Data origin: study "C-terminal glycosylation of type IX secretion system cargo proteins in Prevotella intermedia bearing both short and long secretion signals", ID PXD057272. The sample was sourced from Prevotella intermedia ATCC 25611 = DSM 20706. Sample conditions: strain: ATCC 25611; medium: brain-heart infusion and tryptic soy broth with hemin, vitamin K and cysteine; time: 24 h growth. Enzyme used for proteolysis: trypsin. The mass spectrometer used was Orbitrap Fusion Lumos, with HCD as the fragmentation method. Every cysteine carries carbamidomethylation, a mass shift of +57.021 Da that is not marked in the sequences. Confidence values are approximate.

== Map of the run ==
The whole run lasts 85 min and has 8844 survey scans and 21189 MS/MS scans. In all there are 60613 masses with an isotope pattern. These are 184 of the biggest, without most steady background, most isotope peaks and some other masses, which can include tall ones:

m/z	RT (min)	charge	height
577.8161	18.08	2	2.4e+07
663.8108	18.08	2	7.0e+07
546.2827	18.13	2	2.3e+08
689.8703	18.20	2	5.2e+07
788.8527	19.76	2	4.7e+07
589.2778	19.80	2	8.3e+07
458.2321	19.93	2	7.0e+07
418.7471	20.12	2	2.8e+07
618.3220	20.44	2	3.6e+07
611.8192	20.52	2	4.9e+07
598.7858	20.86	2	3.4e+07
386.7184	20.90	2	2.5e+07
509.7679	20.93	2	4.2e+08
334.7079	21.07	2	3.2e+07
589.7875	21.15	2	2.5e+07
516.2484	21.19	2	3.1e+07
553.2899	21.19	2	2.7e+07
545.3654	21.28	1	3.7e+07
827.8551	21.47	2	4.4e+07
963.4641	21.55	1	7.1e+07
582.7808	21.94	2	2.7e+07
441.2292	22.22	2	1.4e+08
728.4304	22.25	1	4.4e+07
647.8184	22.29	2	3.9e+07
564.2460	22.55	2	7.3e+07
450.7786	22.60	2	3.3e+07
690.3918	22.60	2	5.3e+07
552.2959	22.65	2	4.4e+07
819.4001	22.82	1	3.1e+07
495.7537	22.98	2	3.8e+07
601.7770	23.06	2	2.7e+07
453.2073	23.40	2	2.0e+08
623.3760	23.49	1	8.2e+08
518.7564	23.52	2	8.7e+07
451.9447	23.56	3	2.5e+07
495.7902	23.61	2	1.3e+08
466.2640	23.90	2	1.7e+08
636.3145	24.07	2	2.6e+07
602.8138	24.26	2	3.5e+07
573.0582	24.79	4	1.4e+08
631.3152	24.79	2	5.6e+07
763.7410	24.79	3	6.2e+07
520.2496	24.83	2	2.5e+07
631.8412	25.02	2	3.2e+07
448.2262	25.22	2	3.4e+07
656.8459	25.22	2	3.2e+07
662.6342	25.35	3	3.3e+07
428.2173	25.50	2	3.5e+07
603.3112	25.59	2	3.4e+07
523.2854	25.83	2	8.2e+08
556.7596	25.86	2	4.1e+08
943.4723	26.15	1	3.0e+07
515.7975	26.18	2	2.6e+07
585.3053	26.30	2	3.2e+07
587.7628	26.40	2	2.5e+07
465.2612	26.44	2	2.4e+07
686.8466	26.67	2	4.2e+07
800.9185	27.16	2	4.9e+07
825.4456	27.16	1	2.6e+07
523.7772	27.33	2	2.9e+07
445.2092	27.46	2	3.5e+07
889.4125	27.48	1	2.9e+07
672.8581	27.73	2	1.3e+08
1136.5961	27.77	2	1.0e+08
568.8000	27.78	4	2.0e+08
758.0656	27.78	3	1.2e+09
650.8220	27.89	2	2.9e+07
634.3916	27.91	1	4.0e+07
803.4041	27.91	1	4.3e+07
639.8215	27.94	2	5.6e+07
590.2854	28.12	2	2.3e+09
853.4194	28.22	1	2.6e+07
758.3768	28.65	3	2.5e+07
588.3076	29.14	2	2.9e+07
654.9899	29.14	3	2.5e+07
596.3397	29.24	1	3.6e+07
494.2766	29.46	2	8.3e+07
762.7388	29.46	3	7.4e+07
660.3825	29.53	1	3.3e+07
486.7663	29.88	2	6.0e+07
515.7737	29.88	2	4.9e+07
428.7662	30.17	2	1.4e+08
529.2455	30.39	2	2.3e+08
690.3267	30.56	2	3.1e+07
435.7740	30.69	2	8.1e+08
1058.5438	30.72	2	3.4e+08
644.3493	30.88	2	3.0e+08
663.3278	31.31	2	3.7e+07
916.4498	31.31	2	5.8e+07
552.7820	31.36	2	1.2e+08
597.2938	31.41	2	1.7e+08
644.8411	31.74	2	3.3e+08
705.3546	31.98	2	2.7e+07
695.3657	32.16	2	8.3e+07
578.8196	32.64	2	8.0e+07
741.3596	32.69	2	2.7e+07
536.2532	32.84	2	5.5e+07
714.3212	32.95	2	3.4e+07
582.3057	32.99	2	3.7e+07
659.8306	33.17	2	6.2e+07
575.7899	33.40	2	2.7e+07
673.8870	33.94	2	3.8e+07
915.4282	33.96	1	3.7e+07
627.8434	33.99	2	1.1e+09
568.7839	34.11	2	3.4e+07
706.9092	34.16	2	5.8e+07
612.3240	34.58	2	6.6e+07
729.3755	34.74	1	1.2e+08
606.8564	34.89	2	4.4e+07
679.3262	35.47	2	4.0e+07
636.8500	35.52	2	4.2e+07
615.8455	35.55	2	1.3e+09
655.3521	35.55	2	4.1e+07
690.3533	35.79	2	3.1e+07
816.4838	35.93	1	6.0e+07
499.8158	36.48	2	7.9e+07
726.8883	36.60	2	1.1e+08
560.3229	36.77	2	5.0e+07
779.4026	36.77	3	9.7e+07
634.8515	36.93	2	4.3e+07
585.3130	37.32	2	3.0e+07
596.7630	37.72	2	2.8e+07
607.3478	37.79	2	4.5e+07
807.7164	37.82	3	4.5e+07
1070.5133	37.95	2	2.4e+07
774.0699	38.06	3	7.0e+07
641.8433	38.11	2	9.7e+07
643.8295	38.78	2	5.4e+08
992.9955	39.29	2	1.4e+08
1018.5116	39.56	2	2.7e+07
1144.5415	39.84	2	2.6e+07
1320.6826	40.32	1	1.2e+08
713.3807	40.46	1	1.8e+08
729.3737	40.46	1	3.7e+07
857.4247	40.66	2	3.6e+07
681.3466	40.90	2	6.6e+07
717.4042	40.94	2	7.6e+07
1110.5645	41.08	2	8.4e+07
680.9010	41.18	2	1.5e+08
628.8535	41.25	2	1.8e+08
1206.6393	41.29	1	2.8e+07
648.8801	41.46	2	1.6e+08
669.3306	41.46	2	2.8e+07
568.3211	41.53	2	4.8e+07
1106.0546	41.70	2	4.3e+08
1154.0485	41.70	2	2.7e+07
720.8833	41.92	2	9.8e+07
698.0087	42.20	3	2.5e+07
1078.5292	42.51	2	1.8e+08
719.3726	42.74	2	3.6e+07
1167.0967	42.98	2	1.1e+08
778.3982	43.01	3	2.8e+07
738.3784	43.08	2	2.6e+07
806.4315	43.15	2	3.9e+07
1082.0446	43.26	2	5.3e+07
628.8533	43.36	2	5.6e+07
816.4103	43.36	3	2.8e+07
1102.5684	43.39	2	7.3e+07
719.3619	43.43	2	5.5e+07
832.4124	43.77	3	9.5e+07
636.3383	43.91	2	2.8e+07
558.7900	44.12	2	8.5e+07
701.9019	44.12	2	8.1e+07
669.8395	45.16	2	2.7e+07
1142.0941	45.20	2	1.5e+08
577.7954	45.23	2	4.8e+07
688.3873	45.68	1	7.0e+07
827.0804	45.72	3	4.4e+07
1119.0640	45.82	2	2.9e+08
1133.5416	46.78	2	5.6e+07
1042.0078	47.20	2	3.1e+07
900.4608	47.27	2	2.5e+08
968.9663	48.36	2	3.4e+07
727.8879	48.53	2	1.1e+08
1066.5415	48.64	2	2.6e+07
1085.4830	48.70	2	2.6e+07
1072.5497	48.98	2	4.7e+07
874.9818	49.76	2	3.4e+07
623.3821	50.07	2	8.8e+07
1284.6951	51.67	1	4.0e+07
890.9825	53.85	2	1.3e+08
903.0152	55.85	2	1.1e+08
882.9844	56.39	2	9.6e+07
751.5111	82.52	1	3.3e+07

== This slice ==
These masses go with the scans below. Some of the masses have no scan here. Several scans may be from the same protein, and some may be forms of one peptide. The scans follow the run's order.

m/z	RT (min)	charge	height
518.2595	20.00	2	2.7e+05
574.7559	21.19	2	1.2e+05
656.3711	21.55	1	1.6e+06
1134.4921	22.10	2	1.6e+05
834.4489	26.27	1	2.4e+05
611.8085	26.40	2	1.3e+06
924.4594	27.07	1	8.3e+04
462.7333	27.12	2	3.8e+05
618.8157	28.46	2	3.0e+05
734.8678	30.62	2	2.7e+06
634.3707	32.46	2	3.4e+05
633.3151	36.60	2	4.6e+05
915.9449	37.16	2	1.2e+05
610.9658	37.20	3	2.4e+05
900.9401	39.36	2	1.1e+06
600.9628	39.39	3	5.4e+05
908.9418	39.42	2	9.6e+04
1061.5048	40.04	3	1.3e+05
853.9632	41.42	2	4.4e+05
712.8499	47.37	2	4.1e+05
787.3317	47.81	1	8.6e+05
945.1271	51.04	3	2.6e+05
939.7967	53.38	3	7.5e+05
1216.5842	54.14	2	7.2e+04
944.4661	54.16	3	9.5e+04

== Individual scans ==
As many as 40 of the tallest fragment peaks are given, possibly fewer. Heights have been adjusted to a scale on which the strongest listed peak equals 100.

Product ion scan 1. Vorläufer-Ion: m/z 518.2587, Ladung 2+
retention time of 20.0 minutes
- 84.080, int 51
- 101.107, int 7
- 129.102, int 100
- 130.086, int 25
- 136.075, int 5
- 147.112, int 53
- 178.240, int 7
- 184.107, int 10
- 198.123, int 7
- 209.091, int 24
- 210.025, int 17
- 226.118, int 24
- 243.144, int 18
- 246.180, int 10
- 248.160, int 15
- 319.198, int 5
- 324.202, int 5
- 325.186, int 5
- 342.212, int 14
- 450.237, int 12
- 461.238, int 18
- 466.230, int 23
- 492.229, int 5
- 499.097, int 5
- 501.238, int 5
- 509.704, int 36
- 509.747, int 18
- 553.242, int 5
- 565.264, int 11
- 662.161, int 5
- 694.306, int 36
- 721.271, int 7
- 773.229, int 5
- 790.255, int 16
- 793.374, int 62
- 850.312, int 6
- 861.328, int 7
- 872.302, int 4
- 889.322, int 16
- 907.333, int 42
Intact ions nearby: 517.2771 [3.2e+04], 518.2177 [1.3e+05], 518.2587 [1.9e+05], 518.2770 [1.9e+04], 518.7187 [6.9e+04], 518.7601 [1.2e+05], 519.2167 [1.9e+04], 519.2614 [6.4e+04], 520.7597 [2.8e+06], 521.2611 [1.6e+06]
Sequence: NKVEDMATK (0.99)
Interpreted peaks:
- immonium K-NH3, 84.080
- immonium K, 101.107
- y1-H2O, 129.102
- y1-NH3, 130.086
- y1, 147.112
- b2-NH3, 226.118
- b2, 243.144
- y2, 248.160
- y3, 319.198
- b3-H2O, 324.202
- b3-NH3, 325.186
- b3, 342.212
- y4, 450.237
- y8 2+, 461.238
- p-NH3 2+, 509.747
- y5, 565.264
- y6, 694.306
- y7, 793.374

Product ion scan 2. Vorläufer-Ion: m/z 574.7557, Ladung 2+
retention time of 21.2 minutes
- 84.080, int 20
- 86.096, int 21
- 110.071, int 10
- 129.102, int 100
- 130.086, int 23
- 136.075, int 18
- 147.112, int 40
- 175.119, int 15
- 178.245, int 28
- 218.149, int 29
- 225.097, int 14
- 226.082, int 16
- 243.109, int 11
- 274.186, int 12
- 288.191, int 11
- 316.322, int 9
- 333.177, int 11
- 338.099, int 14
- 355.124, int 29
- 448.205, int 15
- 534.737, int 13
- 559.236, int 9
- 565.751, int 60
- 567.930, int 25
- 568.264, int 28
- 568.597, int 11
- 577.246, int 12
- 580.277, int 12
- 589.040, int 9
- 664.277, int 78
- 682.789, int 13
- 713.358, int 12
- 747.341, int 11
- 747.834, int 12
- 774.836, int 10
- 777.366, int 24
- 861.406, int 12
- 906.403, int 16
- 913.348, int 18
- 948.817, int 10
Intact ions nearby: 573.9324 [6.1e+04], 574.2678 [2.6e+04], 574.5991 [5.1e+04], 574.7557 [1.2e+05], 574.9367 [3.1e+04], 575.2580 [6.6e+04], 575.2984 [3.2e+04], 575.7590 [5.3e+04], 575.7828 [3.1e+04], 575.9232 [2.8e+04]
Sequence: QNELSEDDAK (0.99)
Interpreted peaks:
- immonium K-NH3, 84.080
- immonium L/I, 86.096
- y1-H2O, 129.102
- y1-NH3, 130.086
- y1, 147.112
- y2, 218.149
- b2-H2O, 225.097
- b2-NH3, 226.082
- b2, 243.109
- y3, 333.177
- b3-NH3, 355.124
- y4, 448.205
- y5-H2O, 559.236
- p-H2O 2+, 565.751
- y5, 577.246
- y6, 664.277
- y7, 777.366
- y8, 906.403
- b8-H2O, 913.348

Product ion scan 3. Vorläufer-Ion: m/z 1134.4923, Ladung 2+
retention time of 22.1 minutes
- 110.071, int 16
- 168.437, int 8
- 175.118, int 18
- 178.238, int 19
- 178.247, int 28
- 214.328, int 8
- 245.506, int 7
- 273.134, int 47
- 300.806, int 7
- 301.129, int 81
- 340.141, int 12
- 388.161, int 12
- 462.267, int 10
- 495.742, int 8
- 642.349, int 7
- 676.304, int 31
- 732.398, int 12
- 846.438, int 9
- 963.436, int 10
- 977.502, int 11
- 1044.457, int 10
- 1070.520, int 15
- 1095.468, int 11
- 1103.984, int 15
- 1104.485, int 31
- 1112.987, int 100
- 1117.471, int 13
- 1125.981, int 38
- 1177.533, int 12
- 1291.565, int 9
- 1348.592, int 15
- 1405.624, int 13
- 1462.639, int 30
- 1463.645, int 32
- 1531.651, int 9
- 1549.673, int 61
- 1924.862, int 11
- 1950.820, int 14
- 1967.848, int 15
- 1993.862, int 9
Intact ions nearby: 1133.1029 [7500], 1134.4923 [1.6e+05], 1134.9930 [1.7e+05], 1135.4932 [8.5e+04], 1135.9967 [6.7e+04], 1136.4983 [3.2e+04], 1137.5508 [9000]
Sequence: unassigned

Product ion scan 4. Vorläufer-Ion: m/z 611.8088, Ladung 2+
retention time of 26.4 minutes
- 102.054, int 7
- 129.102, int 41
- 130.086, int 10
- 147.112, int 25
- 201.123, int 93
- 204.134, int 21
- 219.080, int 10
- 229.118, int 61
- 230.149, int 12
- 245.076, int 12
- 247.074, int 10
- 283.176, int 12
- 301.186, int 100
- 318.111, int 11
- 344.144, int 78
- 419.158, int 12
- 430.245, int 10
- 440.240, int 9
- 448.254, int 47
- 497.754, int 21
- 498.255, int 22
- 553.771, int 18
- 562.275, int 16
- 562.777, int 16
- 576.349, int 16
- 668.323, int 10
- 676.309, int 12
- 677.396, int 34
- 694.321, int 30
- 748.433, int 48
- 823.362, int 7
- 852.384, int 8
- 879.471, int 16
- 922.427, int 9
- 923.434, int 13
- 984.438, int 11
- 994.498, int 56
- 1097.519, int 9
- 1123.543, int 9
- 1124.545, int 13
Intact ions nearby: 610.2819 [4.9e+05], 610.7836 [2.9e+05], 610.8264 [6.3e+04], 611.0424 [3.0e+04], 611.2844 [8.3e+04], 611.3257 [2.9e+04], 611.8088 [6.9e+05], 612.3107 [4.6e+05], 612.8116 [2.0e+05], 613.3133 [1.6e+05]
Sequence: VEDMATKFPGK (0.99)
Interpreted peaks:
- immonium E, 102.054
- y1-H2O, 129.102
- y1-NH3, 130.086
- y1, 147.112
- a2, 201.123
- y2, 204.134
- int. DM-CO, 219.080
- b2, 229.118
- int. TK, 230.149
- int. ED, 245.076
- int. DM, 247.074
- y3-H2O, 283.176
- y3, 301.186
- int. DMA, 318.111
- b3, 344.144
- int. DMAT, 419.158
- y4-H2O, 430.245
- y8 2+, 440.240
- y4, 448.254
- y9 2+, 497.754
- y9 2+ 13C, 498.255
- y10 2+, 562.275
- y10 2+ 13C, 562.777
- y5, 576.349
- y6, 677.396
- y7, 748.433
- y8, 879.471
- b8, 922.427
- y9, 994.498
- y10, 1123.543

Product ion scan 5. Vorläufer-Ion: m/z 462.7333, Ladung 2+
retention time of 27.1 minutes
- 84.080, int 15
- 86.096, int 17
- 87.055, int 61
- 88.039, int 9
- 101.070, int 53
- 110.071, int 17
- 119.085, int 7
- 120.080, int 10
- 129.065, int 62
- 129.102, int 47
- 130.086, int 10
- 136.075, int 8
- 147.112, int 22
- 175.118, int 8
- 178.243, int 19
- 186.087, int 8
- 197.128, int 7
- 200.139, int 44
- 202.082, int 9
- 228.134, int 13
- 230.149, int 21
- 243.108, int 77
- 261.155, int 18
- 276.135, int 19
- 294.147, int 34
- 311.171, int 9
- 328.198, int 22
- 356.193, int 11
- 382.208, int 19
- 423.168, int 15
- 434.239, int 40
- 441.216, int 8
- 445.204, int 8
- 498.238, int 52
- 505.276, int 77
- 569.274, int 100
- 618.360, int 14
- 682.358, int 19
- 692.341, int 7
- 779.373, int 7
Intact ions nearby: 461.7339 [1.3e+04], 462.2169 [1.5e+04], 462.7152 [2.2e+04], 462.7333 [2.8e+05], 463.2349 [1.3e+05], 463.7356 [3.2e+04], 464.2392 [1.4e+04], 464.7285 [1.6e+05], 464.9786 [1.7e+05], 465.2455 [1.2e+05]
Sequence: GANIAGFM[Oxidation]K (0.99)
Interpreted peaks:
- immonium K-NH3, 84.080
- immonium L/I, 86.096
- immonium N, 87.055
- a2, 101.070
- immonium F, 120.080
- b2, 129.065
- y1-H2O, 129.102
- y1-NH3, 130.086
- y1, 147.112
- int. AN, 186.087
- int. NI-CO, 200.139
- int. NI, 228.134
- y2-CH4SO, 230.149
- b3, 243.108
- y2-H2O, 276.135
- y2, 294.147
- a4, 328.198
- b4, 356.193
- int. AGFM[Oxidation], 423.168
- y4-CH4SO, 434.239
- y3, 441.216
- y4, 498.238
- y5-CH4SO, 505.276
- y5, 569.274
- y6-CH4SO, 618.360
- y6, 682.358
- y7-NH3, 779.373

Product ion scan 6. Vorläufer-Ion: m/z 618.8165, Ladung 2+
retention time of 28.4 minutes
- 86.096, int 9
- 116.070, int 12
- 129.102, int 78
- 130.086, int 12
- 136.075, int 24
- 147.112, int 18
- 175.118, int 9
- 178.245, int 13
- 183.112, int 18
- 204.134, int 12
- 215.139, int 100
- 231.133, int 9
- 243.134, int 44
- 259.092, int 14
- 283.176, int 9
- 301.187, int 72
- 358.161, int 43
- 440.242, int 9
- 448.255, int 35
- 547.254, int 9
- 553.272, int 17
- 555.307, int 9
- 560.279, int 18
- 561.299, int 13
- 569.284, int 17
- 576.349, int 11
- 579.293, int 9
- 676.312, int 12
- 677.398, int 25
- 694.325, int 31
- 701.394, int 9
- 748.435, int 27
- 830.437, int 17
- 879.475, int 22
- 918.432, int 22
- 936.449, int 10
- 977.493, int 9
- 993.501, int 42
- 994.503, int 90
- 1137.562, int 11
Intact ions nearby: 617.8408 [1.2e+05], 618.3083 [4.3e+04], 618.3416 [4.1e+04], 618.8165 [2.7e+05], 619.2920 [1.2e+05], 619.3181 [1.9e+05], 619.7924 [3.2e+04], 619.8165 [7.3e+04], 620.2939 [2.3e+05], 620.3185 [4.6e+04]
Relative to scan 4, the neutral mass is about 14.02 Da heavier. Shared peaks include scan 4's y3, y4, y5, y6, y7, y8, y8 2+ and y9. Moved by the same mass, divided by the ion's charge: scan 4's b2 to 243.134, b3 to 358.161, b8 to 936.449, y10 to 1137.562, y10 2+ to 569.284.
Sequence: VE[Methyl]DMATKFPGK (0.90)
Interpreted peaks:
- y1-H2O, 129.102
- y1-NH3, 130.086
- y1, 147.112
- y2, 204.134
- a2, 215.139
- b2, 243.134
- int. E[Methyl]D, 259.092
- y3-H2O, 283.176
- y3, 301.187
- b3, 358.161
- y8 2+, 440.242
- y4, 448.255
- y10-H2O 2+, 560.279
- y10 2+, 569.284
- y5, 576.349
- y6, 677.398
- y7, 748.435
- y8, 879.475
- b8-H2O, 918.432
- b8, 936.449
- y9, 994.503
- y10, 1137.562

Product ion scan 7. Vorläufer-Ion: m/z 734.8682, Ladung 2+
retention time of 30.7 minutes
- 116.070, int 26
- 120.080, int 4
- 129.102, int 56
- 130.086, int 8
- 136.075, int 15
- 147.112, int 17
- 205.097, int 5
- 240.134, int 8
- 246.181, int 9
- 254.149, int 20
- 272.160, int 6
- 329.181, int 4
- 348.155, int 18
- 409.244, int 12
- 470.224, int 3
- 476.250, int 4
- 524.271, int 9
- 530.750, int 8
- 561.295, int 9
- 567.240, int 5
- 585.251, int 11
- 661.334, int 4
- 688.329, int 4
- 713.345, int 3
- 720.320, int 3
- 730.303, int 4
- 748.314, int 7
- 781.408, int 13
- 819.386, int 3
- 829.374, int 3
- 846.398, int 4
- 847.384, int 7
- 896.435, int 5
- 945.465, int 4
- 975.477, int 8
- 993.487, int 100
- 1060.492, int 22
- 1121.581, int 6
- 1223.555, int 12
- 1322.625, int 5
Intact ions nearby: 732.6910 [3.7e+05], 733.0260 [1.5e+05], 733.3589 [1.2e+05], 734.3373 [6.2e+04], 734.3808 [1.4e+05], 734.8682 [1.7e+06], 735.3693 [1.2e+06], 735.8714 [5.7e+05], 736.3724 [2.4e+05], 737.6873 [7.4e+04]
Sequence: FGE[Methyl]KPDGTVDYVK (0.90)
Interpreted peaks:
- immonium F, 120.080
- y1-H2O, 129.102
- y1-NH3, 130.086
- immonium Y, 136.075
- y1, 147.112
- b2, 205.097
- y2, 246.181
- int. E[Methyl]K-H2O, 254.149
- int. E[Methyl]K, 272.160
- int. GE[Methyl]K, 329.181
- b3, 348.155
- y3, 409.244
- int. PDGTV, 470.224
- b4, 476.250
- y4, 524.271
- b10 2+, 530.750
- y10 2+, 561.295
- int. PDGTVD, 585.251
- y12 2+, 661.334
- b6, 688.329
- y7, 781.408
- b8-NH3, 829.374
- b8, 846.398
- y8, 896.435
- b9, 945.465
- y9-H2O, 975.477
- y9, 993.487
- b10, 1060.492
- y10, 1121.581
- b11, 1223.555
- b12, 1322.625

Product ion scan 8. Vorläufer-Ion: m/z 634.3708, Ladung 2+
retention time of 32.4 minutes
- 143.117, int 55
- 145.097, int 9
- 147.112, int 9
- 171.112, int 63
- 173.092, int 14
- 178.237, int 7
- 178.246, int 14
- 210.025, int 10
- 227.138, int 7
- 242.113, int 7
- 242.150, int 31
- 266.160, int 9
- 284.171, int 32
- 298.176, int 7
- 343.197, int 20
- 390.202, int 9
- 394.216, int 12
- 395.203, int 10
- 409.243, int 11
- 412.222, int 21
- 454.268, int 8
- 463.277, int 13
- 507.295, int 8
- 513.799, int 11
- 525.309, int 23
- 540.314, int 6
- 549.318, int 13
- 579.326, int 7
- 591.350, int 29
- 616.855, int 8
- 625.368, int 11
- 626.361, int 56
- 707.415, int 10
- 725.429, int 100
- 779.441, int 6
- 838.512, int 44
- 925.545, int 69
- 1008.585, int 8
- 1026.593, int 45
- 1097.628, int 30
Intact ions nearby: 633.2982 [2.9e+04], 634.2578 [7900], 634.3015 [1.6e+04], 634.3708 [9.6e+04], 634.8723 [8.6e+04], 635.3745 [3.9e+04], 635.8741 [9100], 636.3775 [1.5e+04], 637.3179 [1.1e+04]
Sequence: GLATSIVTLQHK (0.99)
Interpreted peaks:
- a2, 143.117
- int. AT-CO, 145.097
- y1, 147.112
- b2, 171.112
- int. AT, 173.092
- b3, 242.150
- y2-H2O, 266.160
- y2, 284.171
- b4, 343.197
- y3-H2O, 394.216
- y3-NH3, 395.203
- y8-H2O 2+, 454.268
- y8 2+, 463.277
- y9 2+, 513.799
- y4, 525.309
- y10-H2O 2+, 540.314
- y10 2+, 549.318
- p-H2O 2+, 625.368
- y5, 626.361
- y6-H2O, 707.415
- y6, 725.429
- y7, 838.512
- y8, 925.545
- y9-H2O, 1008.585
- y9, 1026.593
- y10, 1097.628

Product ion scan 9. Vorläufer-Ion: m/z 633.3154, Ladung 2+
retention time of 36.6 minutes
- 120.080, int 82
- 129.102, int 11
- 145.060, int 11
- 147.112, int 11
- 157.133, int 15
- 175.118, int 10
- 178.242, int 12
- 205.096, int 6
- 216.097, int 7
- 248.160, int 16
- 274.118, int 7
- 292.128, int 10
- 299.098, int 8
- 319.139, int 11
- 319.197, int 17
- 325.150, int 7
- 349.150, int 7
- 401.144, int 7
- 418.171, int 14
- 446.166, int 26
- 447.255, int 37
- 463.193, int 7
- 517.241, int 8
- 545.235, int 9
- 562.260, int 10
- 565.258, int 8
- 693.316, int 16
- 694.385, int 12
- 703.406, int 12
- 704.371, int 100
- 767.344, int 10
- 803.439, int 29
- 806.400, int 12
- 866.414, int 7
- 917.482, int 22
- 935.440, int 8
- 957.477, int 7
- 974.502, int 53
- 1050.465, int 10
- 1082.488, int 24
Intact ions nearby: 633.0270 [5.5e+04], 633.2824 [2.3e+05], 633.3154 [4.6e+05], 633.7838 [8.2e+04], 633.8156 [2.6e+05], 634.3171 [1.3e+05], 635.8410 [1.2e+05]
Sequence: SGFGNVAWGAATK (0.99)
Interpreted peaks:
- immonium F, 120.080
- y1-H2O, 129.102
- b2, 145.060
- y1, 147.112
- int. GF, 205.096
- y2, 248.160
- b3-H2O, 274.118
- b3, 292.128
- int. FGN, 319.139
- y3, 319.197
- b4, 349.150
- b5-NH3, 446.166
- y5, 447.255
- b5, 463.193
- b6-NH3, 545.235
- b6, 562.260
- y7, 704.371
- y8, 803.439
- y9, 917.482
- y10-NH3, 957.477
- y10, 974.502

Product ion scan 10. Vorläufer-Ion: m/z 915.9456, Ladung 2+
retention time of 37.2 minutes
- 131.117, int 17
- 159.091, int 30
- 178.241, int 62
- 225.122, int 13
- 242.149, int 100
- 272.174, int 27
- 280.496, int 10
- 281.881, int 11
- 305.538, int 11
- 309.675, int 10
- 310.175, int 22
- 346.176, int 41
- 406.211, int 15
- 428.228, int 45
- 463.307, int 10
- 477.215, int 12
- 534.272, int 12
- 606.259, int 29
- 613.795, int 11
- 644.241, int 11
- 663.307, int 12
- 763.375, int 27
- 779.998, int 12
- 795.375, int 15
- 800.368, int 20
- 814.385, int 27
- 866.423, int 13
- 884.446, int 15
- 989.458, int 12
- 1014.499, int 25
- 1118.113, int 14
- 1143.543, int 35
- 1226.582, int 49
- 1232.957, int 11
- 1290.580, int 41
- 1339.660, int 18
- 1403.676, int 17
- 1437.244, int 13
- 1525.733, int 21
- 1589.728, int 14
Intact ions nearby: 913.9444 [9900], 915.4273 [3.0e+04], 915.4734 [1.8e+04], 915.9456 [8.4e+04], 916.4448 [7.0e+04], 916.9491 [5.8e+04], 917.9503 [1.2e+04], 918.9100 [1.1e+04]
Sequence: LQWIM[Oxidation]ESIHE[Methyl]QCVK (0.45) / LQWIM[Oxidation]E[Methyl]SIHEQCVK (0.10)
Same sequence; the site is what is uncertain.
Interpreted peaks, assuming the first:
- immonium W, 159.091
- b2-NH3, 225.122
- b2, 242.149
- y3, 406.211
- b3, 428.228
- y4, 534.272
- y12-CH4SO 2+, 763.375
- y12 2+, 795.375
- b6-NH3, 800.368
- y6, 814.385
- y8, 1014.499
- y9, 1143.543
- y10-CH4SO, 1226.582
- y10, 1290.580
- y11-CH4SO, 1339.660
- y12-CH4SO, 1525.733
- y12, 1589.728

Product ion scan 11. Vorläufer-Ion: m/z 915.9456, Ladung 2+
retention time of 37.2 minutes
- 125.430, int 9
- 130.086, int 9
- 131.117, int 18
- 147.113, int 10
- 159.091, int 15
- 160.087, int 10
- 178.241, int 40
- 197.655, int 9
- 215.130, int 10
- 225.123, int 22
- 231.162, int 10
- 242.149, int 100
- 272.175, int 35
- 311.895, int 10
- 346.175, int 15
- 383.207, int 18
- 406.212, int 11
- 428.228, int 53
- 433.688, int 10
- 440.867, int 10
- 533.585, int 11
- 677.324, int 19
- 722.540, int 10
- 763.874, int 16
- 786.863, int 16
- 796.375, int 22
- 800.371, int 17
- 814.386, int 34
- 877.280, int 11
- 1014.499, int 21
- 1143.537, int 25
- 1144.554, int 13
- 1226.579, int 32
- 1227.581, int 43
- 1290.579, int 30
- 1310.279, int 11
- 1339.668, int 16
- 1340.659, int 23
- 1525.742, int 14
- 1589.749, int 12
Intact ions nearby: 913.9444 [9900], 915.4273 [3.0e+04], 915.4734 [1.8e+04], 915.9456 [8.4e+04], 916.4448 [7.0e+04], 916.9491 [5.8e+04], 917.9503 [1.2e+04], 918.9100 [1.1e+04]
Sequence: LQWIM[Oxidation]ESIHE[Methyl]QCVK (0.85)
Interpreted peaks:
- y1-NH3, 130.086
- y1, 147.113
- immonium W, 159.091
- b2-NH3, 225.123
- b2, 242.149
- y3, 406.212
- b3, 428.228
- y5, 677.324
- y12-NH3 2+, 786.863
- y6-H2O, 796.375
- b6-NH3, 800.371
- y6, 814.386
- y8, 1014.499
- y9, 1143.537
- y10-CH4SO, 1226.579
- y10-CH4SO 13C, 1227.581
- y10, 1290.579
- y11-CH4SO, 1339.668
- y12-CH4SO, 1525.742
- y12, 1589.749

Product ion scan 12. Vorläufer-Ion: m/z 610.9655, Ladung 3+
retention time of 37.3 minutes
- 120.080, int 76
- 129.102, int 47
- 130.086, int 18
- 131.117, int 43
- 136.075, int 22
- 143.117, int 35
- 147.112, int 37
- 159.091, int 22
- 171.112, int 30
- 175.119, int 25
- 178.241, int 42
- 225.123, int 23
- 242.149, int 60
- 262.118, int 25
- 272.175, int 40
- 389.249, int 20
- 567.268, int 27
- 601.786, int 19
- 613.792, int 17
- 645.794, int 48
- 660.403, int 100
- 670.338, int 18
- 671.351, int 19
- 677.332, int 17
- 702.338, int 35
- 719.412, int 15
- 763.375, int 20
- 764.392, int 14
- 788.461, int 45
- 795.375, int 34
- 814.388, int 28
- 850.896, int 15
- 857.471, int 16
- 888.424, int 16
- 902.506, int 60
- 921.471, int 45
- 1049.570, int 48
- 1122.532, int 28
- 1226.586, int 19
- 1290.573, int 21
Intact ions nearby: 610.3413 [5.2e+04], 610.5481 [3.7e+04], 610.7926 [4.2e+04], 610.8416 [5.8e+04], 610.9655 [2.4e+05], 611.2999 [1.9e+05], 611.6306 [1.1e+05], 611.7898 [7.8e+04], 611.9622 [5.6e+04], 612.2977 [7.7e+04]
Sequence: LQWIM[Oxidation]ESIHE[Methyl]QCVK (0.40)
Interpreted peaks:
- y1-H2O, 129.102
- y1-NH3, 130.086
- y1, 147.112
- immonium W, 159.091
- b2-NH3, 225.123
- b2, 242.149
- y10-CH4SO 2+, 613.792
- y10 2+, 645.794
- b5-H2O, 670.338
- y5, 677.332
- y11 2+, 702.338
- y12-CH4SO 2+, 763.375
- y12 2+, 795.375
- y6, 814.388
- y13-NH3 2+, 850.896
- y10-CH4SO, 1226.586
- y10, 1290.573

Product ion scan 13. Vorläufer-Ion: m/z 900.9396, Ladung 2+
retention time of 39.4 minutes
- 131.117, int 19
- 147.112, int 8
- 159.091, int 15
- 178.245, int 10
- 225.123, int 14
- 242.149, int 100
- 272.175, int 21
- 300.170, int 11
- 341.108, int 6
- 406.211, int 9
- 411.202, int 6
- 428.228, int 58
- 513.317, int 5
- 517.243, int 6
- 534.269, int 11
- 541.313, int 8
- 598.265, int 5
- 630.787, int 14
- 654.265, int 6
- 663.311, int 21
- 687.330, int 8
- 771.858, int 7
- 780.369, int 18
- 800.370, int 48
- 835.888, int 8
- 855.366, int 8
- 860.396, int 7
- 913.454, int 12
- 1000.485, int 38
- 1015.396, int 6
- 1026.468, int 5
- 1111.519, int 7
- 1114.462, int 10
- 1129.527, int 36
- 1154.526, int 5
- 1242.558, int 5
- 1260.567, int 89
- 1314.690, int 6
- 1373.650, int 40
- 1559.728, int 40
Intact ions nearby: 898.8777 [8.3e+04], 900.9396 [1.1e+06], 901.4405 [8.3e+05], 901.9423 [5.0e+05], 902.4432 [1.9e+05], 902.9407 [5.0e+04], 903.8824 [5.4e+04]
Against scan 11, this peptide measures about 30.01 Da lighter. The peaks in common include scan 11's b2, b3, y1 and y3. Moved by the same mass: that scan's y10 to 1260.567, y12 to 1559.728.
Sequence: LQWIMESIHEQCVK (0.99)
Interpreted peaks:
- y1, 147.112
- immonium W, 159.091
- b2-NH3, 225.123
- b2, 242.149
- int. WI-CO, 272.175
- int. WI, 300.170
- y3, 406.211
- b3-NH3, 411.202
- b3, 428.228
- a4, 513.317
- y4-NH3, 517.243
- y4, 534.269
- b4, 541.313
- y10 2+, 630.787
- y5, 663.311
- y11 2+, 687.330
- y12-NH3 2+, 771.858
- y12 2+, 780.369
- y6, 800.370
- y13-NH3 2+, 835.888
- y7, 913.454
- y8, 1000.485
- y9-H2O, 1111.519
- y9, 1129.527
- y10-H2O, 1242.558
- y10, 1260.567
- y11, 1373.650
- y12, 1559.728

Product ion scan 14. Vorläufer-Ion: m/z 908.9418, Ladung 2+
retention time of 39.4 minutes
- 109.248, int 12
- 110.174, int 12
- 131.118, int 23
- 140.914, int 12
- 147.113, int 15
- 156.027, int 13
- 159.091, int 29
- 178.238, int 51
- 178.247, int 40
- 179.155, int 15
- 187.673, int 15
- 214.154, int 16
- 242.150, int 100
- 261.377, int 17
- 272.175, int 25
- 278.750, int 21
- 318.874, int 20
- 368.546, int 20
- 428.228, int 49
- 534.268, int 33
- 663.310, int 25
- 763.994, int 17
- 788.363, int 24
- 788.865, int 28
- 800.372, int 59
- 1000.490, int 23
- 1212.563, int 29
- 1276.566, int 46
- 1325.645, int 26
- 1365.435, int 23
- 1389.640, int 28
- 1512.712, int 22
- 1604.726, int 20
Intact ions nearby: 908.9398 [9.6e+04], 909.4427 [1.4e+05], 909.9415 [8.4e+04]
Relative to scan 11, this peptide measures about 14.01 Da lighter. The peaks in common include scan 11's b2, b3 and y1. Shifted by that mass: scan 11's y5 to 663.310, y6 to 800.372, y8 to 1000.490, y10 to 1276.566.
Sequence: LQWIM[Oxidation]ESIHEQCVK (0.99)
Interpreted peaks:
- y1, 147.113
- immonium W, 159.091
- a2, 214.154
- b2, 242.150
- b3, 428.228
- y4, 534.268
- y5, 663.310
- y12 2+, 788.363
- y12 2+ 13C, 788.865
- y6, 800.372
- y8, 1000.490
- y10-CH4SO, 1212.563
- y10, 1276.566
- y11-CH4SO, 1325.645
- y11, 1389.640

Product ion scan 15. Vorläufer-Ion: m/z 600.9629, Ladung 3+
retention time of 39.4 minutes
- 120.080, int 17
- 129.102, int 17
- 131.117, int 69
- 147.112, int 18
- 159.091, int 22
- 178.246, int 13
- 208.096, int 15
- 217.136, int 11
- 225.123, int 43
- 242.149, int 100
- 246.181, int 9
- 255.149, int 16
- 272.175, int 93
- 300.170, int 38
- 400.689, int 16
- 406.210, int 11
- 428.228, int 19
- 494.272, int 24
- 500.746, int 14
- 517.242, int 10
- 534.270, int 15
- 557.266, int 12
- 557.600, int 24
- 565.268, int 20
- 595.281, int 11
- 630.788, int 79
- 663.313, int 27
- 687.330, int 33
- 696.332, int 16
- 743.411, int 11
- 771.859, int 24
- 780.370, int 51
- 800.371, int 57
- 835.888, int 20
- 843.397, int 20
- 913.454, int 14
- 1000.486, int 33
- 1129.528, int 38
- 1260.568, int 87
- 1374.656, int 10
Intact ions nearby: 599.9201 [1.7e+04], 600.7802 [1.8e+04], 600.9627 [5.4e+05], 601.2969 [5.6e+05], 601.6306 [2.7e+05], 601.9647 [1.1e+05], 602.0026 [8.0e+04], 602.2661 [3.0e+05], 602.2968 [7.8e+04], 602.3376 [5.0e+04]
The same neutral mass as scan 13, in a different charge state and at about the same time. The peaks in common include that scan's y6, y7, y8, y9, y10, y10 2+, y11 2+ and y12 2+.
Sequence: LQWIMESIHEQCVK (0.99)
Interpreted peaks:
- y1-H2O, 129.102
- y1, 147.112
- immonium W, 159.091
- b2-NH3, 225.123
- b2, 242.149
- y2, 246.181
- int. WI-CO, 272.175
- int. WI, 300.170
- y6 2+, 400.689
- y3, 406.210
- b3, 428.228
- y8 2+, 500.746
- y4-NH3, 517.242
- y4, 534.270
- y9 2+, 565.268
- p-NH3 3+, 595.281
- y10 2+, 630.788
- y5, 663.313
- y11 2+, 687.330
- y12-NH3 2+, 771.859
- y12 2+, 780.370
- y6, 800.371
- y13-NH3 2+, 835.888
- y7, 913.454
- y8, 1000.486
- y9, 1129.528
- y10, 1260.568

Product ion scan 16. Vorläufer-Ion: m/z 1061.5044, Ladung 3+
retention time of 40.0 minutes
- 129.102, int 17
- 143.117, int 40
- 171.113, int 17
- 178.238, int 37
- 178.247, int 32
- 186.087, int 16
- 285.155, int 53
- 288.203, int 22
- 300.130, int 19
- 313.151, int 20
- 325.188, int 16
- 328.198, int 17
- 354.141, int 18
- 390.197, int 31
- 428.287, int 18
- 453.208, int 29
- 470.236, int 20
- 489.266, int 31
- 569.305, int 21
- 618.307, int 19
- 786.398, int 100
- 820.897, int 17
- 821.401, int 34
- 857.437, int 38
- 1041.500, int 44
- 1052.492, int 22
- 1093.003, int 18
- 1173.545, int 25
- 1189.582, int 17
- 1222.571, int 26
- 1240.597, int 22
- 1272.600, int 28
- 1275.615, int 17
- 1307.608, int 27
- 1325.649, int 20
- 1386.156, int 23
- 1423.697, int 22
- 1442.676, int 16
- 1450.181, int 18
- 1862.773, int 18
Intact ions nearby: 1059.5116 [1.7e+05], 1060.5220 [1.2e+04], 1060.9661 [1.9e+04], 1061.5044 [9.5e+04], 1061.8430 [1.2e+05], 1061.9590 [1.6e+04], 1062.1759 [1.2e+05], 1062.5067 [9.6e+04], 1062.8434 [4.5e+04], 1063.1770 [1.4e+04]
Sequence: AVNAGGVATSGLEM[Oxidation]TQNAAHLNW[Oxidation]APAEVNEK (0.40)
Interpreted peaks:
- y1-H2O, 129.102
- a2, 143.117
- b2, 171.113
- int. NA, 186.087
- b3, 285.155
- int. NAGG, 300.130
- y3, 390.197
- b6-NH3, 453.208
- b6, 470.236
- y4, 489.266
- b7, 569.305
- y5, 618.307
- y7, 786.398
- y8, 857.437
- y9-H2O, 1041.500
- y19 2+, 1093.003
- y10, 1173.545
- y24-CH4SO 2+, 1275.615
- y24 2+, 1307.608
- y12, 1423.697

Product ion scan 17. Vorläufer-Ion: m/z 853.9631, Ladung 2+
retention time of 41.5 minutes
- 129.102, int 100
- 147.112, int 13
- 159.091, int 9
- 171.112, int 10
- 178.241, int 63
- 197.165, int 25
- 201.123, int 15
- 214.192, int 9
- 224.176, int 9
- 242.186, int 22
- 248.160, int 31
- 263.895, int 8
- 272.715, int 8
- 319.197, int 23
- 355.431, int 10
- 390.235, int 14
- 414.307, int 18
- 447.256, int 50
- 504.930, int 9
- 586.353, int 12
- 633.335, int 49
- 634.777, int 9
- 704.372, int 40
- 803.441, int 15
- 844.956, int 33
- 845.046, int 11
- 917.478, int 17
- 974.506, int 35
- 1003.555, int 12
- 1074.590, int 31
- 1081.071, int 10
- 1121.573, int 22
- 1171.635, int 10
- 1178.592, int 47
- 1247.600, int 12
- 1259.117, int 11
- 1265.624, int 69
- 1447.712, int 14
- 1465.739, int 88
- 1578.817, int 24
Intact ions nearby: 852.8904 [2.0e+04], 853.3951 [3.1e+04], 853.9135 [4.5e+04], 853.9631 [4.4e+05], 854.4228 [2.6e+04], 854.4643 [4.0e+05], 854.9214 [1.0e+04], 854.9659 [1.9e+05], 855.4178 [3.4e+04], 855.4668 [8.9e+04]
Compared with scan 9, the neutral mass is about 441.30 Da heavier. Shared peaks include that scan's y1, y2, y3, y5, y7, y8, y9 and y10. Shifted by that mass: scan 9's b2 to 586.353 (b6 here), b6 to 1003.555 (b10 here).
Sequence: KISLSGFGNVAWGAATK (0.99)
Interpreted peaks:
- y1-H2O, 129.102
- y1, 147.112
- immonium W, 159.091
- int. VA, 171.112
- int. IS, 201.123
- a2, 214.192
- b2-H2O, 224.176
- b2, 242.186
- y2, 248.160
- y3, 319.197
- y4, 390.235
- y5, 447.256
- b6, 586.353
- y6, 633.335
- y7, 704.372
- y8, 803.441
- p-H2O 2+, 844.956
- y9, 917.478
- y10, 974.506
- b10, 1003.555
- b11, 1074.590
- y11, 1121.573
- y12, 1178.592
- y13, 1265.624
- y15, 1465.739
- y16, 1578.817

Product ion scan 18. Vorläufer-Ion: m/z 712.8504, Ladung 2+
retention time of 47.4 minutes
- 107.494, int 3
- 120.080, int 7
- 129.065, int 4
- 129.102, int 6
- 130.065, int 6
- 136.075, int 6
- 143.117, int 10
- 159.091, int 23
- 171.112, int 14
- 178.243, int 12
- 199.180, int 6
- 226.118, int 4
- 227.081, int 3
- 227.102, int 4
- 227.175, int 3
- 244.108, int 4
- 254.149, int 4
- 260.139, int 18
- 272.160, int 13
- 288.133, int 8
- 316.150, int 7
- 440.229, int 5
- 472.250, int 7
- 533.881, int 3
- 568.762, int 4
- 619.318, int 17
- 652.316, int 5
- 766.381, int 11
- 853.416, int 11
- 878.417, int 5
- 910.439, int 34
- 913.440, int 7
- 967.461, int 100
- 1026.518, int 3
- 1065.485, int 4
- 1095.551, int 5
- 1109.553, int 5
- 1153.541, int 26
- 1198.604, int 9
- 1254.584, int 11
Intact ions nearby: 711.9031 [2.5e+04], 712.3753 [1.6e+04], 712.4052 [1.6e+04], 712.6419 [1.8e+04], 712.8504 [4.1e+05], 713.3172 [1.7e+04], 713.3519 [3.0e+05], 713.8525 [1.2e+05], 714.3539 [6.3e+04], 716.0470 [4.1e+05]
Sequence: GLTWGGSFFRPEA (0.99)
Interpreted peaks:
- immonium F, 120.080
- a2, 143.117
- immonium W, 159.091
- b2, 171.112
- int. PE, 227.102
- int. WG, 244.108
- b3-H2O, 254.149
- int. TW-CO, 260.139
- b3, 272.160
- int. TW, 288.133
- y3, 316.150
- b4-H2O, 440.229
- y4, 472.250
- y10-NH3 2+, 568.762
- y5, 619.318
- y6, 766.381
- y7, 853.416
- y8, 910.439
- y9, 967.461
- b10, 1109.553
- y10, 1153.541
- y11, 1254.584

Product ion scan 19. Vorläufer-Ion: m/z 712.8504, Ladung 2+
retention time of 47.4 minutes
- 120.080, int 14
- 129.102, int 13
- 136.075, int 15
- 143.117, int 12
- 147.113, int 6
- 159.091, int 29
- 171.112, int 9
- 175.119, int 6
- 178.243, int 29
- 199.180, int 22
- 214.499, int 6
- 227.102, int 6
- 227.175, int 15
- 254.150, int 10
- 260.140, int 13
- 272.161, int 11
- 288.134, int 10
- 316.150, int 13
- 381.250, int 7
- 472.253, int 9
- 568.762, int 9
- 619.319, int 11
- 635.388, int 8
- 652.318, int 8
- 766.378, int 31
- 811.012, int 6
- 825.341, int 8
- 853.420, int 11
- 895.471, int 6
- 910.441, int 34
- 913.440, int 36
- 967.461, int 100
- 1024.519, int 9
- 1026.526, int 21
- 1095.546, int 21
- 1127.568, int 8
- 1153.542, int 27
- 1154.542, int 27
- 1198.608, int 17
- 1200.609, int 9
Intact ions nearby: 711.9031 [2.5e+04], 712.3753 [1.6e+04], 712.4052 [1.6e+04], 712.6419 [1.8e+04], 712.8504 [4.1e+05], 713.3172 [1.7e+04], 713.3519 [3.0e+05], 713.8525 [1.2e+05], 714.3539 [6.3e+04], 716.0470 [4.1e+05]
The same precursor as scan 18 and at about the same time. The peaks in common include that scan's b3, y3, y4, y5, y7, y8, y9 and y10.
Sequence: GLTWGGSFFRPEA (0.99)
Interpreted peaks:
- immonium F, 120.080
- a2, 143.117
- immonium W, 159.091
- b2, 171.112
- int. PE, 227.102
- b3-H2O, 254.150
- int. TW-CO, 260.140
- b3, 272.161
- int. TW, 288.134
- y3, 316.150
- y4, 472.253
- y10-NH3 2+, 568.762
- y5, 619.319
- y7, 853.420
- y8, 910.441
- y9, 967.461
- y10, 1153.542
- y10 13C, 1154.542

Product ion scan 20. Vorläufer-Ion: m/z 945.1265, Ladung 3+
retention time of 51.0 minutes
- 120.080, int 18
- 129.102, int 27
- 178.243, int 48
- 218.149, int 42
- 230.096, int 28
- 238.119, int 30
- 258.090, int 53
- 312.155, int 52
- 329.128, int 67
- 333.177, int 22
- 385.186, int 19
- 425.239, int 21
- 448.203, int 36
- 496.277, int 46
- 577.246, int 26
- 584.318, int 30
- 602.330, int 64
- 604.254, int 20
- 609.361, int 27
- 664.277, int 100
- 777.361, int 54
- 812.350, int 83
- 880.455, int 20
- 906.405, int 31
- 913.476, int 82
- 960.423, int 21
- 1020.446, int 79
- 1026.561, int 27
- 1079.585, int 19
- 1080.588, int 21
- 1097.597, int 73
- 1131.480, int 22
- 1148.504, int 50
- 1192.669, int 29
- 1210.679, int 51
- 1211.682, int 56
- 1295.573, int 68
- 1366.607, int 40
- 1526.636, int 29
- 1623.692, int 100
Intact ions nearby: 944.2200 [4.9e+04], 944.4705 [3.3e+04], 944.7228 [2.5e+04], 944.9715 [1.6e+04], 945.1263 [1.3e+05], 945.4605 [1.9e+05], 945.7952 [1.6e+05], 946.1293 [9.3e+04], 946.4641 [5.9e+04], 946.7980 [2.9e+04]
Relative to scan 2, the neutral mass is about 1684.86 Da heavier. Shared peaks include scan 2's y2, y3, y4, y5, y6, y7 and y8.
Sequence: KAW[Oxidation]SIPVDIALPCAFQNELSEDDAK (0.70)
Interpreted peaks:
- immonium F, 120.080
- y1-H2O, 129.102
- y2, 218.149
- int. PC-CO, 230.096
- int. PC, 258.090
- int. PVD, 312.155
- int. PCA, 329.128
- y3, 333.177
- b3-NH3, 385.186
- int. IPVD, 425.239
- y4, 448.203
- int. PVDIA, 496.277
- y5, 577.246
- b5-H2O, 584.318
- b5, 602.330
- int. PCAFQ, 604.254
- int. PVDIAL, 609.361
- y6, 664.277
- y7, 777.361
- y14 2+, 812.350
- y8, 906.405
- b8, 913.476
- y9, 1020.446
- b9, 1026.561
- b10-H2O, 1079.585
- b10-H2O 13C, 1080.588
- b10, 1097.597
- y10-NH3, 1131.480
- y10, 1148.504
- b11-H2O, 1192.669
- b11, 1210.679
- b11 13C, 1211.682
- y11, 1295.573
- y12, 1366.607
- y13, 1526.636
- y14, 1623.692

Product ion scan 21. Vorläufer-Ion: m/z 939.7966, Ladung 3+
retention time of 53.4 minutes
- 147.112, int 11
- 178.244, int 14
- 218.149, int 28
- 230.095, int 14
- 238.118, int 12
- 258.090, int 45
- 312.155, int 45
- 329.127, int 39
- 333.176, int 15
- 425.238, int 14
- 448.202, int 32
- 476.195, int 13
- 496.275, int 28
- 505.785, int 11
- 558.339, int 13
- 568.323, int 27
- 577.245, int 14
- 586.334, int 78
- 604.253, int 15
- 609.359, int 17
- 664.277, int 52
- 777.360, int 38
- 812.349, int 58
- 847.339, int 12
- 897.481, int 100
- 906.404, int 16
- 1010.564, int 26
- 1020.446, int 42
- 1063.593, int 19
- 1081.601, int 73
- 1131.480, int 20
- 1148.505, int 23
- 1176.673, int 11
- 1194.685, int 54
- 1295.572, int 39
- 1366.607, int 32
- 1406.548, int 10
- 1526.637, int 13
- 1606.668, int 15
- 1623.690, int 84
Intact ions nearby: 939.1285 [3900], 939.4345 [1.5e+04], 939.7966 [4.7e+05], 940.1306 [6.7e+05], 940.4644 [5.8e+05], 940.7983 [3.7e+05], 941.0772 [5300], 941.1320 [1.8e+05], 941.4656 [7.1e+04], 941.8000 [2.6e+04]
Compared with scan 2, this peptide measures about 1668.87 Da heavier. The peaks in common include scan 2's y1, y2, y3, y4, y5, y6, y7 and y8.
Sequence: KAWSIPVDIALPCAFQNELSEDDAK (0.99)
Interpreted peaks:
- y1, 147.112
- y2, 218.149
- int. PC-CO, 230.095
- int. PC, 258.090
- int. PVD, 312.155
- int. PCA, 329.127
- y3, 333.176
- int. IPVD, 425.238
- y4, 448.202
- int. PCAF, 476.195
- int. PVDIA, 496.275
- b9 2+, 505.785
- a5, 558.339
- b5-H2O, 568.323
- y5, 577.245
- b5, 586.334
- int. PCAFQ, 604.253
- int. PVDIAL, 609.359
- y6, 664.277
- y7, 777.360
- y14 2+, 812.349
- b8, 897.481
- y8, 906.404
- b9, 1010.564
- y9, 1020.446
- b10-H2O, 1063.593
- b10, 1081.601
- y10-NH3, 1131.480
- y10, 1148.505
- b11-H2O, 1176.673
- b11, 1194.685
- y11, 1295.572
- y12, 1366.607
- y13, 1526.637
- y14-NH3, 1606.668
- y14, 1623.690

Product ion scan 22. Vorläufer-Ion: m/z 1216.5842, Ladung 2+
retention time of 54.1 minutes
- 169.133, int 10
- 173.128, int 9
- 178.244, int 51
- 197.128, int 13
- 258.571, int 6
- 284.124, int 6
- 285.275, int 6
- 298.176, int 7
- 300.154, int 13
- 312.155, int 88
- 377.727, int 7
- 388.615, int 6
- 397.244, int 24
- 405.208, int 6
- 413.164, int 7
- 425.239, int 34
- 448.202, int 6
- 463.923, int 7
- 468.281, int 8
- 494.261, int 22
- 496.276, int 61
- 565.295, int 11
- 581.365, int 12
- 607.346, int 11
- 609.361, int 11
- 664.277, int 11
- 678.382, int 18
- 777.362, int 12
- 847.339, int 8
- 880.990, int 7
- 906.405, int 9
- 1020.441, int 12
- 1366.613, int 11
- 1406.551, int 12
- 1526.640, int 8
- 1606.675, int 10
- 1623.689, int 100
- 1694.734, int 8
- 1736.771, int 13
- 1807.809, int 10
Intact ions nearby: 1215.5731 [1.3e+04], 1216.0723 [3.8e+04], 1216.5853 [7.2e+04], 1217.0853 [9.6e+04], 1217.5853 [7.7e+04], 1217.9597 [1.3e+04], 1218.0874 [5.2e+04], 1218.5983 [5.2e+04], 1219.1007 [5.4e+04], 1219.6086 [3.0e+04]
Against scan 21, this peptide measures about 385.21 Da lighter. The peaks in common include that scan's y4, y6, y7, y8, y9, y12, y13 and y14.
Sequence: SIPVDIALPCAFQNELSEDDAK (0.99)
Interpreted peaks:
- int. PV-CO, 169.133
- a2, 173.128
- int. PV, 197.128
- b3, 298.176
- int. DIA, 300.154
- int. PVD, 312.155
- b4, 397.244
- int. IPVD, 425.239
- y4, 448.202
- b5-H2O, 494.261
- int. PVDIA, 496.276
- b6-H2O, 607.346
- int. PVDIAL, 609.361
- y6, 664.277
- b7-H2O, 678.382
- y7, 777.362
- y8, 906.405
- y9, 1020.441
- y12, 1366.613
- y13, 1526.640
- y14-NH3, 1606.675
- y14, 1623.689
- y15, 1736.771
- y16, 1807.809

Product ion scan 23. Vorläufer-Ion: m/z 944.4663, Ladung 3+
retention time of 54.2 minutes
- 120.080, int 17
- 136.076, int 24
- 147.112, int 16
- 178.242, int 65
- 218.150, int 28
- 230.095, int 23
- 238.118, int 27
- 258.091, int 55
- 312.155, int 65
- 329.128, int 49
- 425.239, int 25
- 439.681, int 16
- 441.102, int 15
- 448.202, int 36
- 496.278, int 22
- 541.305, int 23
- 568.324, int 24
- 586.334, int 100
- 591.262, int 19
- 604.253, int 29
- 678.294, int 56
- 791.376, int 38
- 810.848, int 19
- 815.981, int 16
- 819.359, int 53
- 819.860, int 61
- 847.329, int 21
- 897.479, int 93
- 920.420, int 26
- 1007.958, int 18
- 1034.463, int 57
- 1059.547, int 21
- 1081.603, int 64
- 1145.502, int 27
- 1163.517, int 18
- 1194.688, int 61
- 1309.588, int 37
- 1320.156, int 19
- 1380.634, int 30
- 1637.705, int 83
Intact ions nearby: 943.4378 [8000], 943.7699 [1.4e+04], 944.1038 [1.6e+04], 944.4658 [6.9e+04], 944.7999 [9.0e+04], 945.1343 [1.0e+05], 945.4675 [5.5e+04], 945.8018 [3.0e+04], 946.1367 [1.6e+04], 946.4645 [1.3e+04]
Relative to scan 21, the neutral mass is about 14.01 Da heavier. The peaks in common include that scan's b5, b8, b10, b11, y1, y2 and y4. Shifted by that mass: that scan's y5 to 591.262, y6 to 678.294, y7 to 791.376, y8 to 920.420, y9 to 1034.463.
Sequence: KAWSIPVDIALPCAFQNELSE[Methyl]DDAK (0.90)
Interpreted peaks:
- immonium F, 120.080
- y1, 147.112
- y2, 218.150
- int. PC-CO, 230.095
- int. PC, 258.091
- int. PVD, 312.155
- int. PCA, 329.128
- int. IPVD, 425.239
- y4, 448.202
- int. PVDIA, 496.278
- b10 2+, 541.305
- b5-H2O, 568.324
- b5, 586.334
- y5, 591.262
- int. PCAFQ, 604.253
- y6, 678.294
- y7, 791.376
- y14-NH3 2+, 810.848
- y14 2+, 819.359
- y14 2+ 13C, 819.860
- b8, 897.479
- y8, 920.420
- y9, 1034.463
- b10, 1081.603
- y10-NH3, 1145.502
- b11, 1194.688
- y11, 1309.588
- y12, 1380.634
- y14, 1637.705

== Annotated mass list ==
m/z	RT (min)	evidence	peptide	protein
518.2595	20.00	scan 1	NKVEDMATK	Glutamate dehydrogenase (A0A0S3UJ31)
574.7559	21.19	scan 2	QNELSEDDAK	Glutamate dehydrogenase (A0A0S3UJ31)
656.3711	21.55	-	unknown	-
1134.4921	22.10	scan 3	unknown	-
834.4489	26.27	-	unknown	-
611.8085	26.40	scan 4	VEDMATKFPGK	Glutamate dehydrogenase (A0A0S3UJ31)
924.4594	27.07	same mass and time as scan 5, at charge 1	GANIAGFM[Oxidation]K	Glutamate dehydrogenase (A0A0S3UJ31)
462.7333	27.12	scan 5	GANIAGFM[Oxidation]K	Glutamate dehydrogenase (A0A0S3UJ31)
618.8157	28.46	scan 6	VE[Methyl]DMATKFPGK	Glutamate dehydrogenase (A0A0S3UJ31)
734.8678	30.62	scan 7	FGE[Methyl]KPDGTVDYVK	Glutamate dehydrogenase (A0A0S3UJ31)
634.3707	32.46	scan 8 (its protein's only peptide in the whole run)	GLATSIVTLQHK	Leucine rich repeat protein (A0A2M8MA42) (rests on one peptide)
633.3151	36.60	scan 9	SGFGNVAWGAATK	Glutamate dehydrogenase (A0A0S3UJ31)
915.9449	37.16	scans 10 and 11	LQWIM[Oxidation]ESIHE[Methyl]QCVK	Glutamate dehydrogenase (A0A0S3UJ31)
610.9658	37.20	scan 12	LQWIM[Oxidation]ESIHE[Methyl]QCVK (only a guess)	Glutamate dehydrogenase (A0A0S3UJ31), if the peptide is right
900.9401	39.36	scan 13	LQWIMESIHEQCVK	Glutamate dehydrogenase (A0A0S3UJ31)
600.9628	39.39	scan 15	LQWIMESIHEQCVK	Glutamate dehydrogenase (A0A0S3UJ31)
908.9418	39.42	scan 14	LQWIM[Oxidation]ESIHEQCVK	Glutamate dehydrogenase (A0A0S3UJ31)
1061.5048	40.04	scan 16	AVNAGGVATSGLEM[Oxidation]TQNAAHLNW[Oxidation]APAEVNEK (only a guess)	Glutamate dehydrogenase (A0A0S3UJ31), if the peptide is right
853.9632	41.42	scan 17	KISLSGFGNVAWGAATK	Glutamate dehydrogenase (A0A0S3UJ31)
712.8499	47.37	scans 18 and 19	GLTWGGSFFRPEA	Glutamate dehydrogenase (A0A0S3UJ31)
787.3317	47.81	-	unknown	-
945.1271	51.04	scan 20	KAW[Oxidation]SIPVDIALPCAFQNELSEDDAK (uncertain)	Glutamate dehydrogenase (A0A0S3UJ31), if the peptide is right
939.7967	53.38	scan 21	KAWSIPVDIALPCAFQNELSEDDAK	Glutamate dehydrogenase (A0A0S3UJ31)
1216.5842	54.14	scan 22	SIPVDIALPCAFQNELSEDDAK	Glutamate dehydrogenase (A0A0S3UJ31)
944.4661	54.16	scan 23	KAWSIPVDIALPCAFQNELSE[Methyl]DDAK	Glutamate dehydrogenase (A0A0S3UJ31)

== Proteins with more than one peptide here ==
- Scans 1, 2, 4, 5, 6, 7, 9, 11, 13, 14, 15, 17, 18, 19, 21, 22 and 23: 11 peptides of Glutamate dehydrogenase (CTI16_06635, A0A0S3UJ31). These scans cover residues 195-207, 231-247, 288-300, 308-332 and 401-436 of its 447 residues. Scans 10, 12, 16 and 20 may belong here too.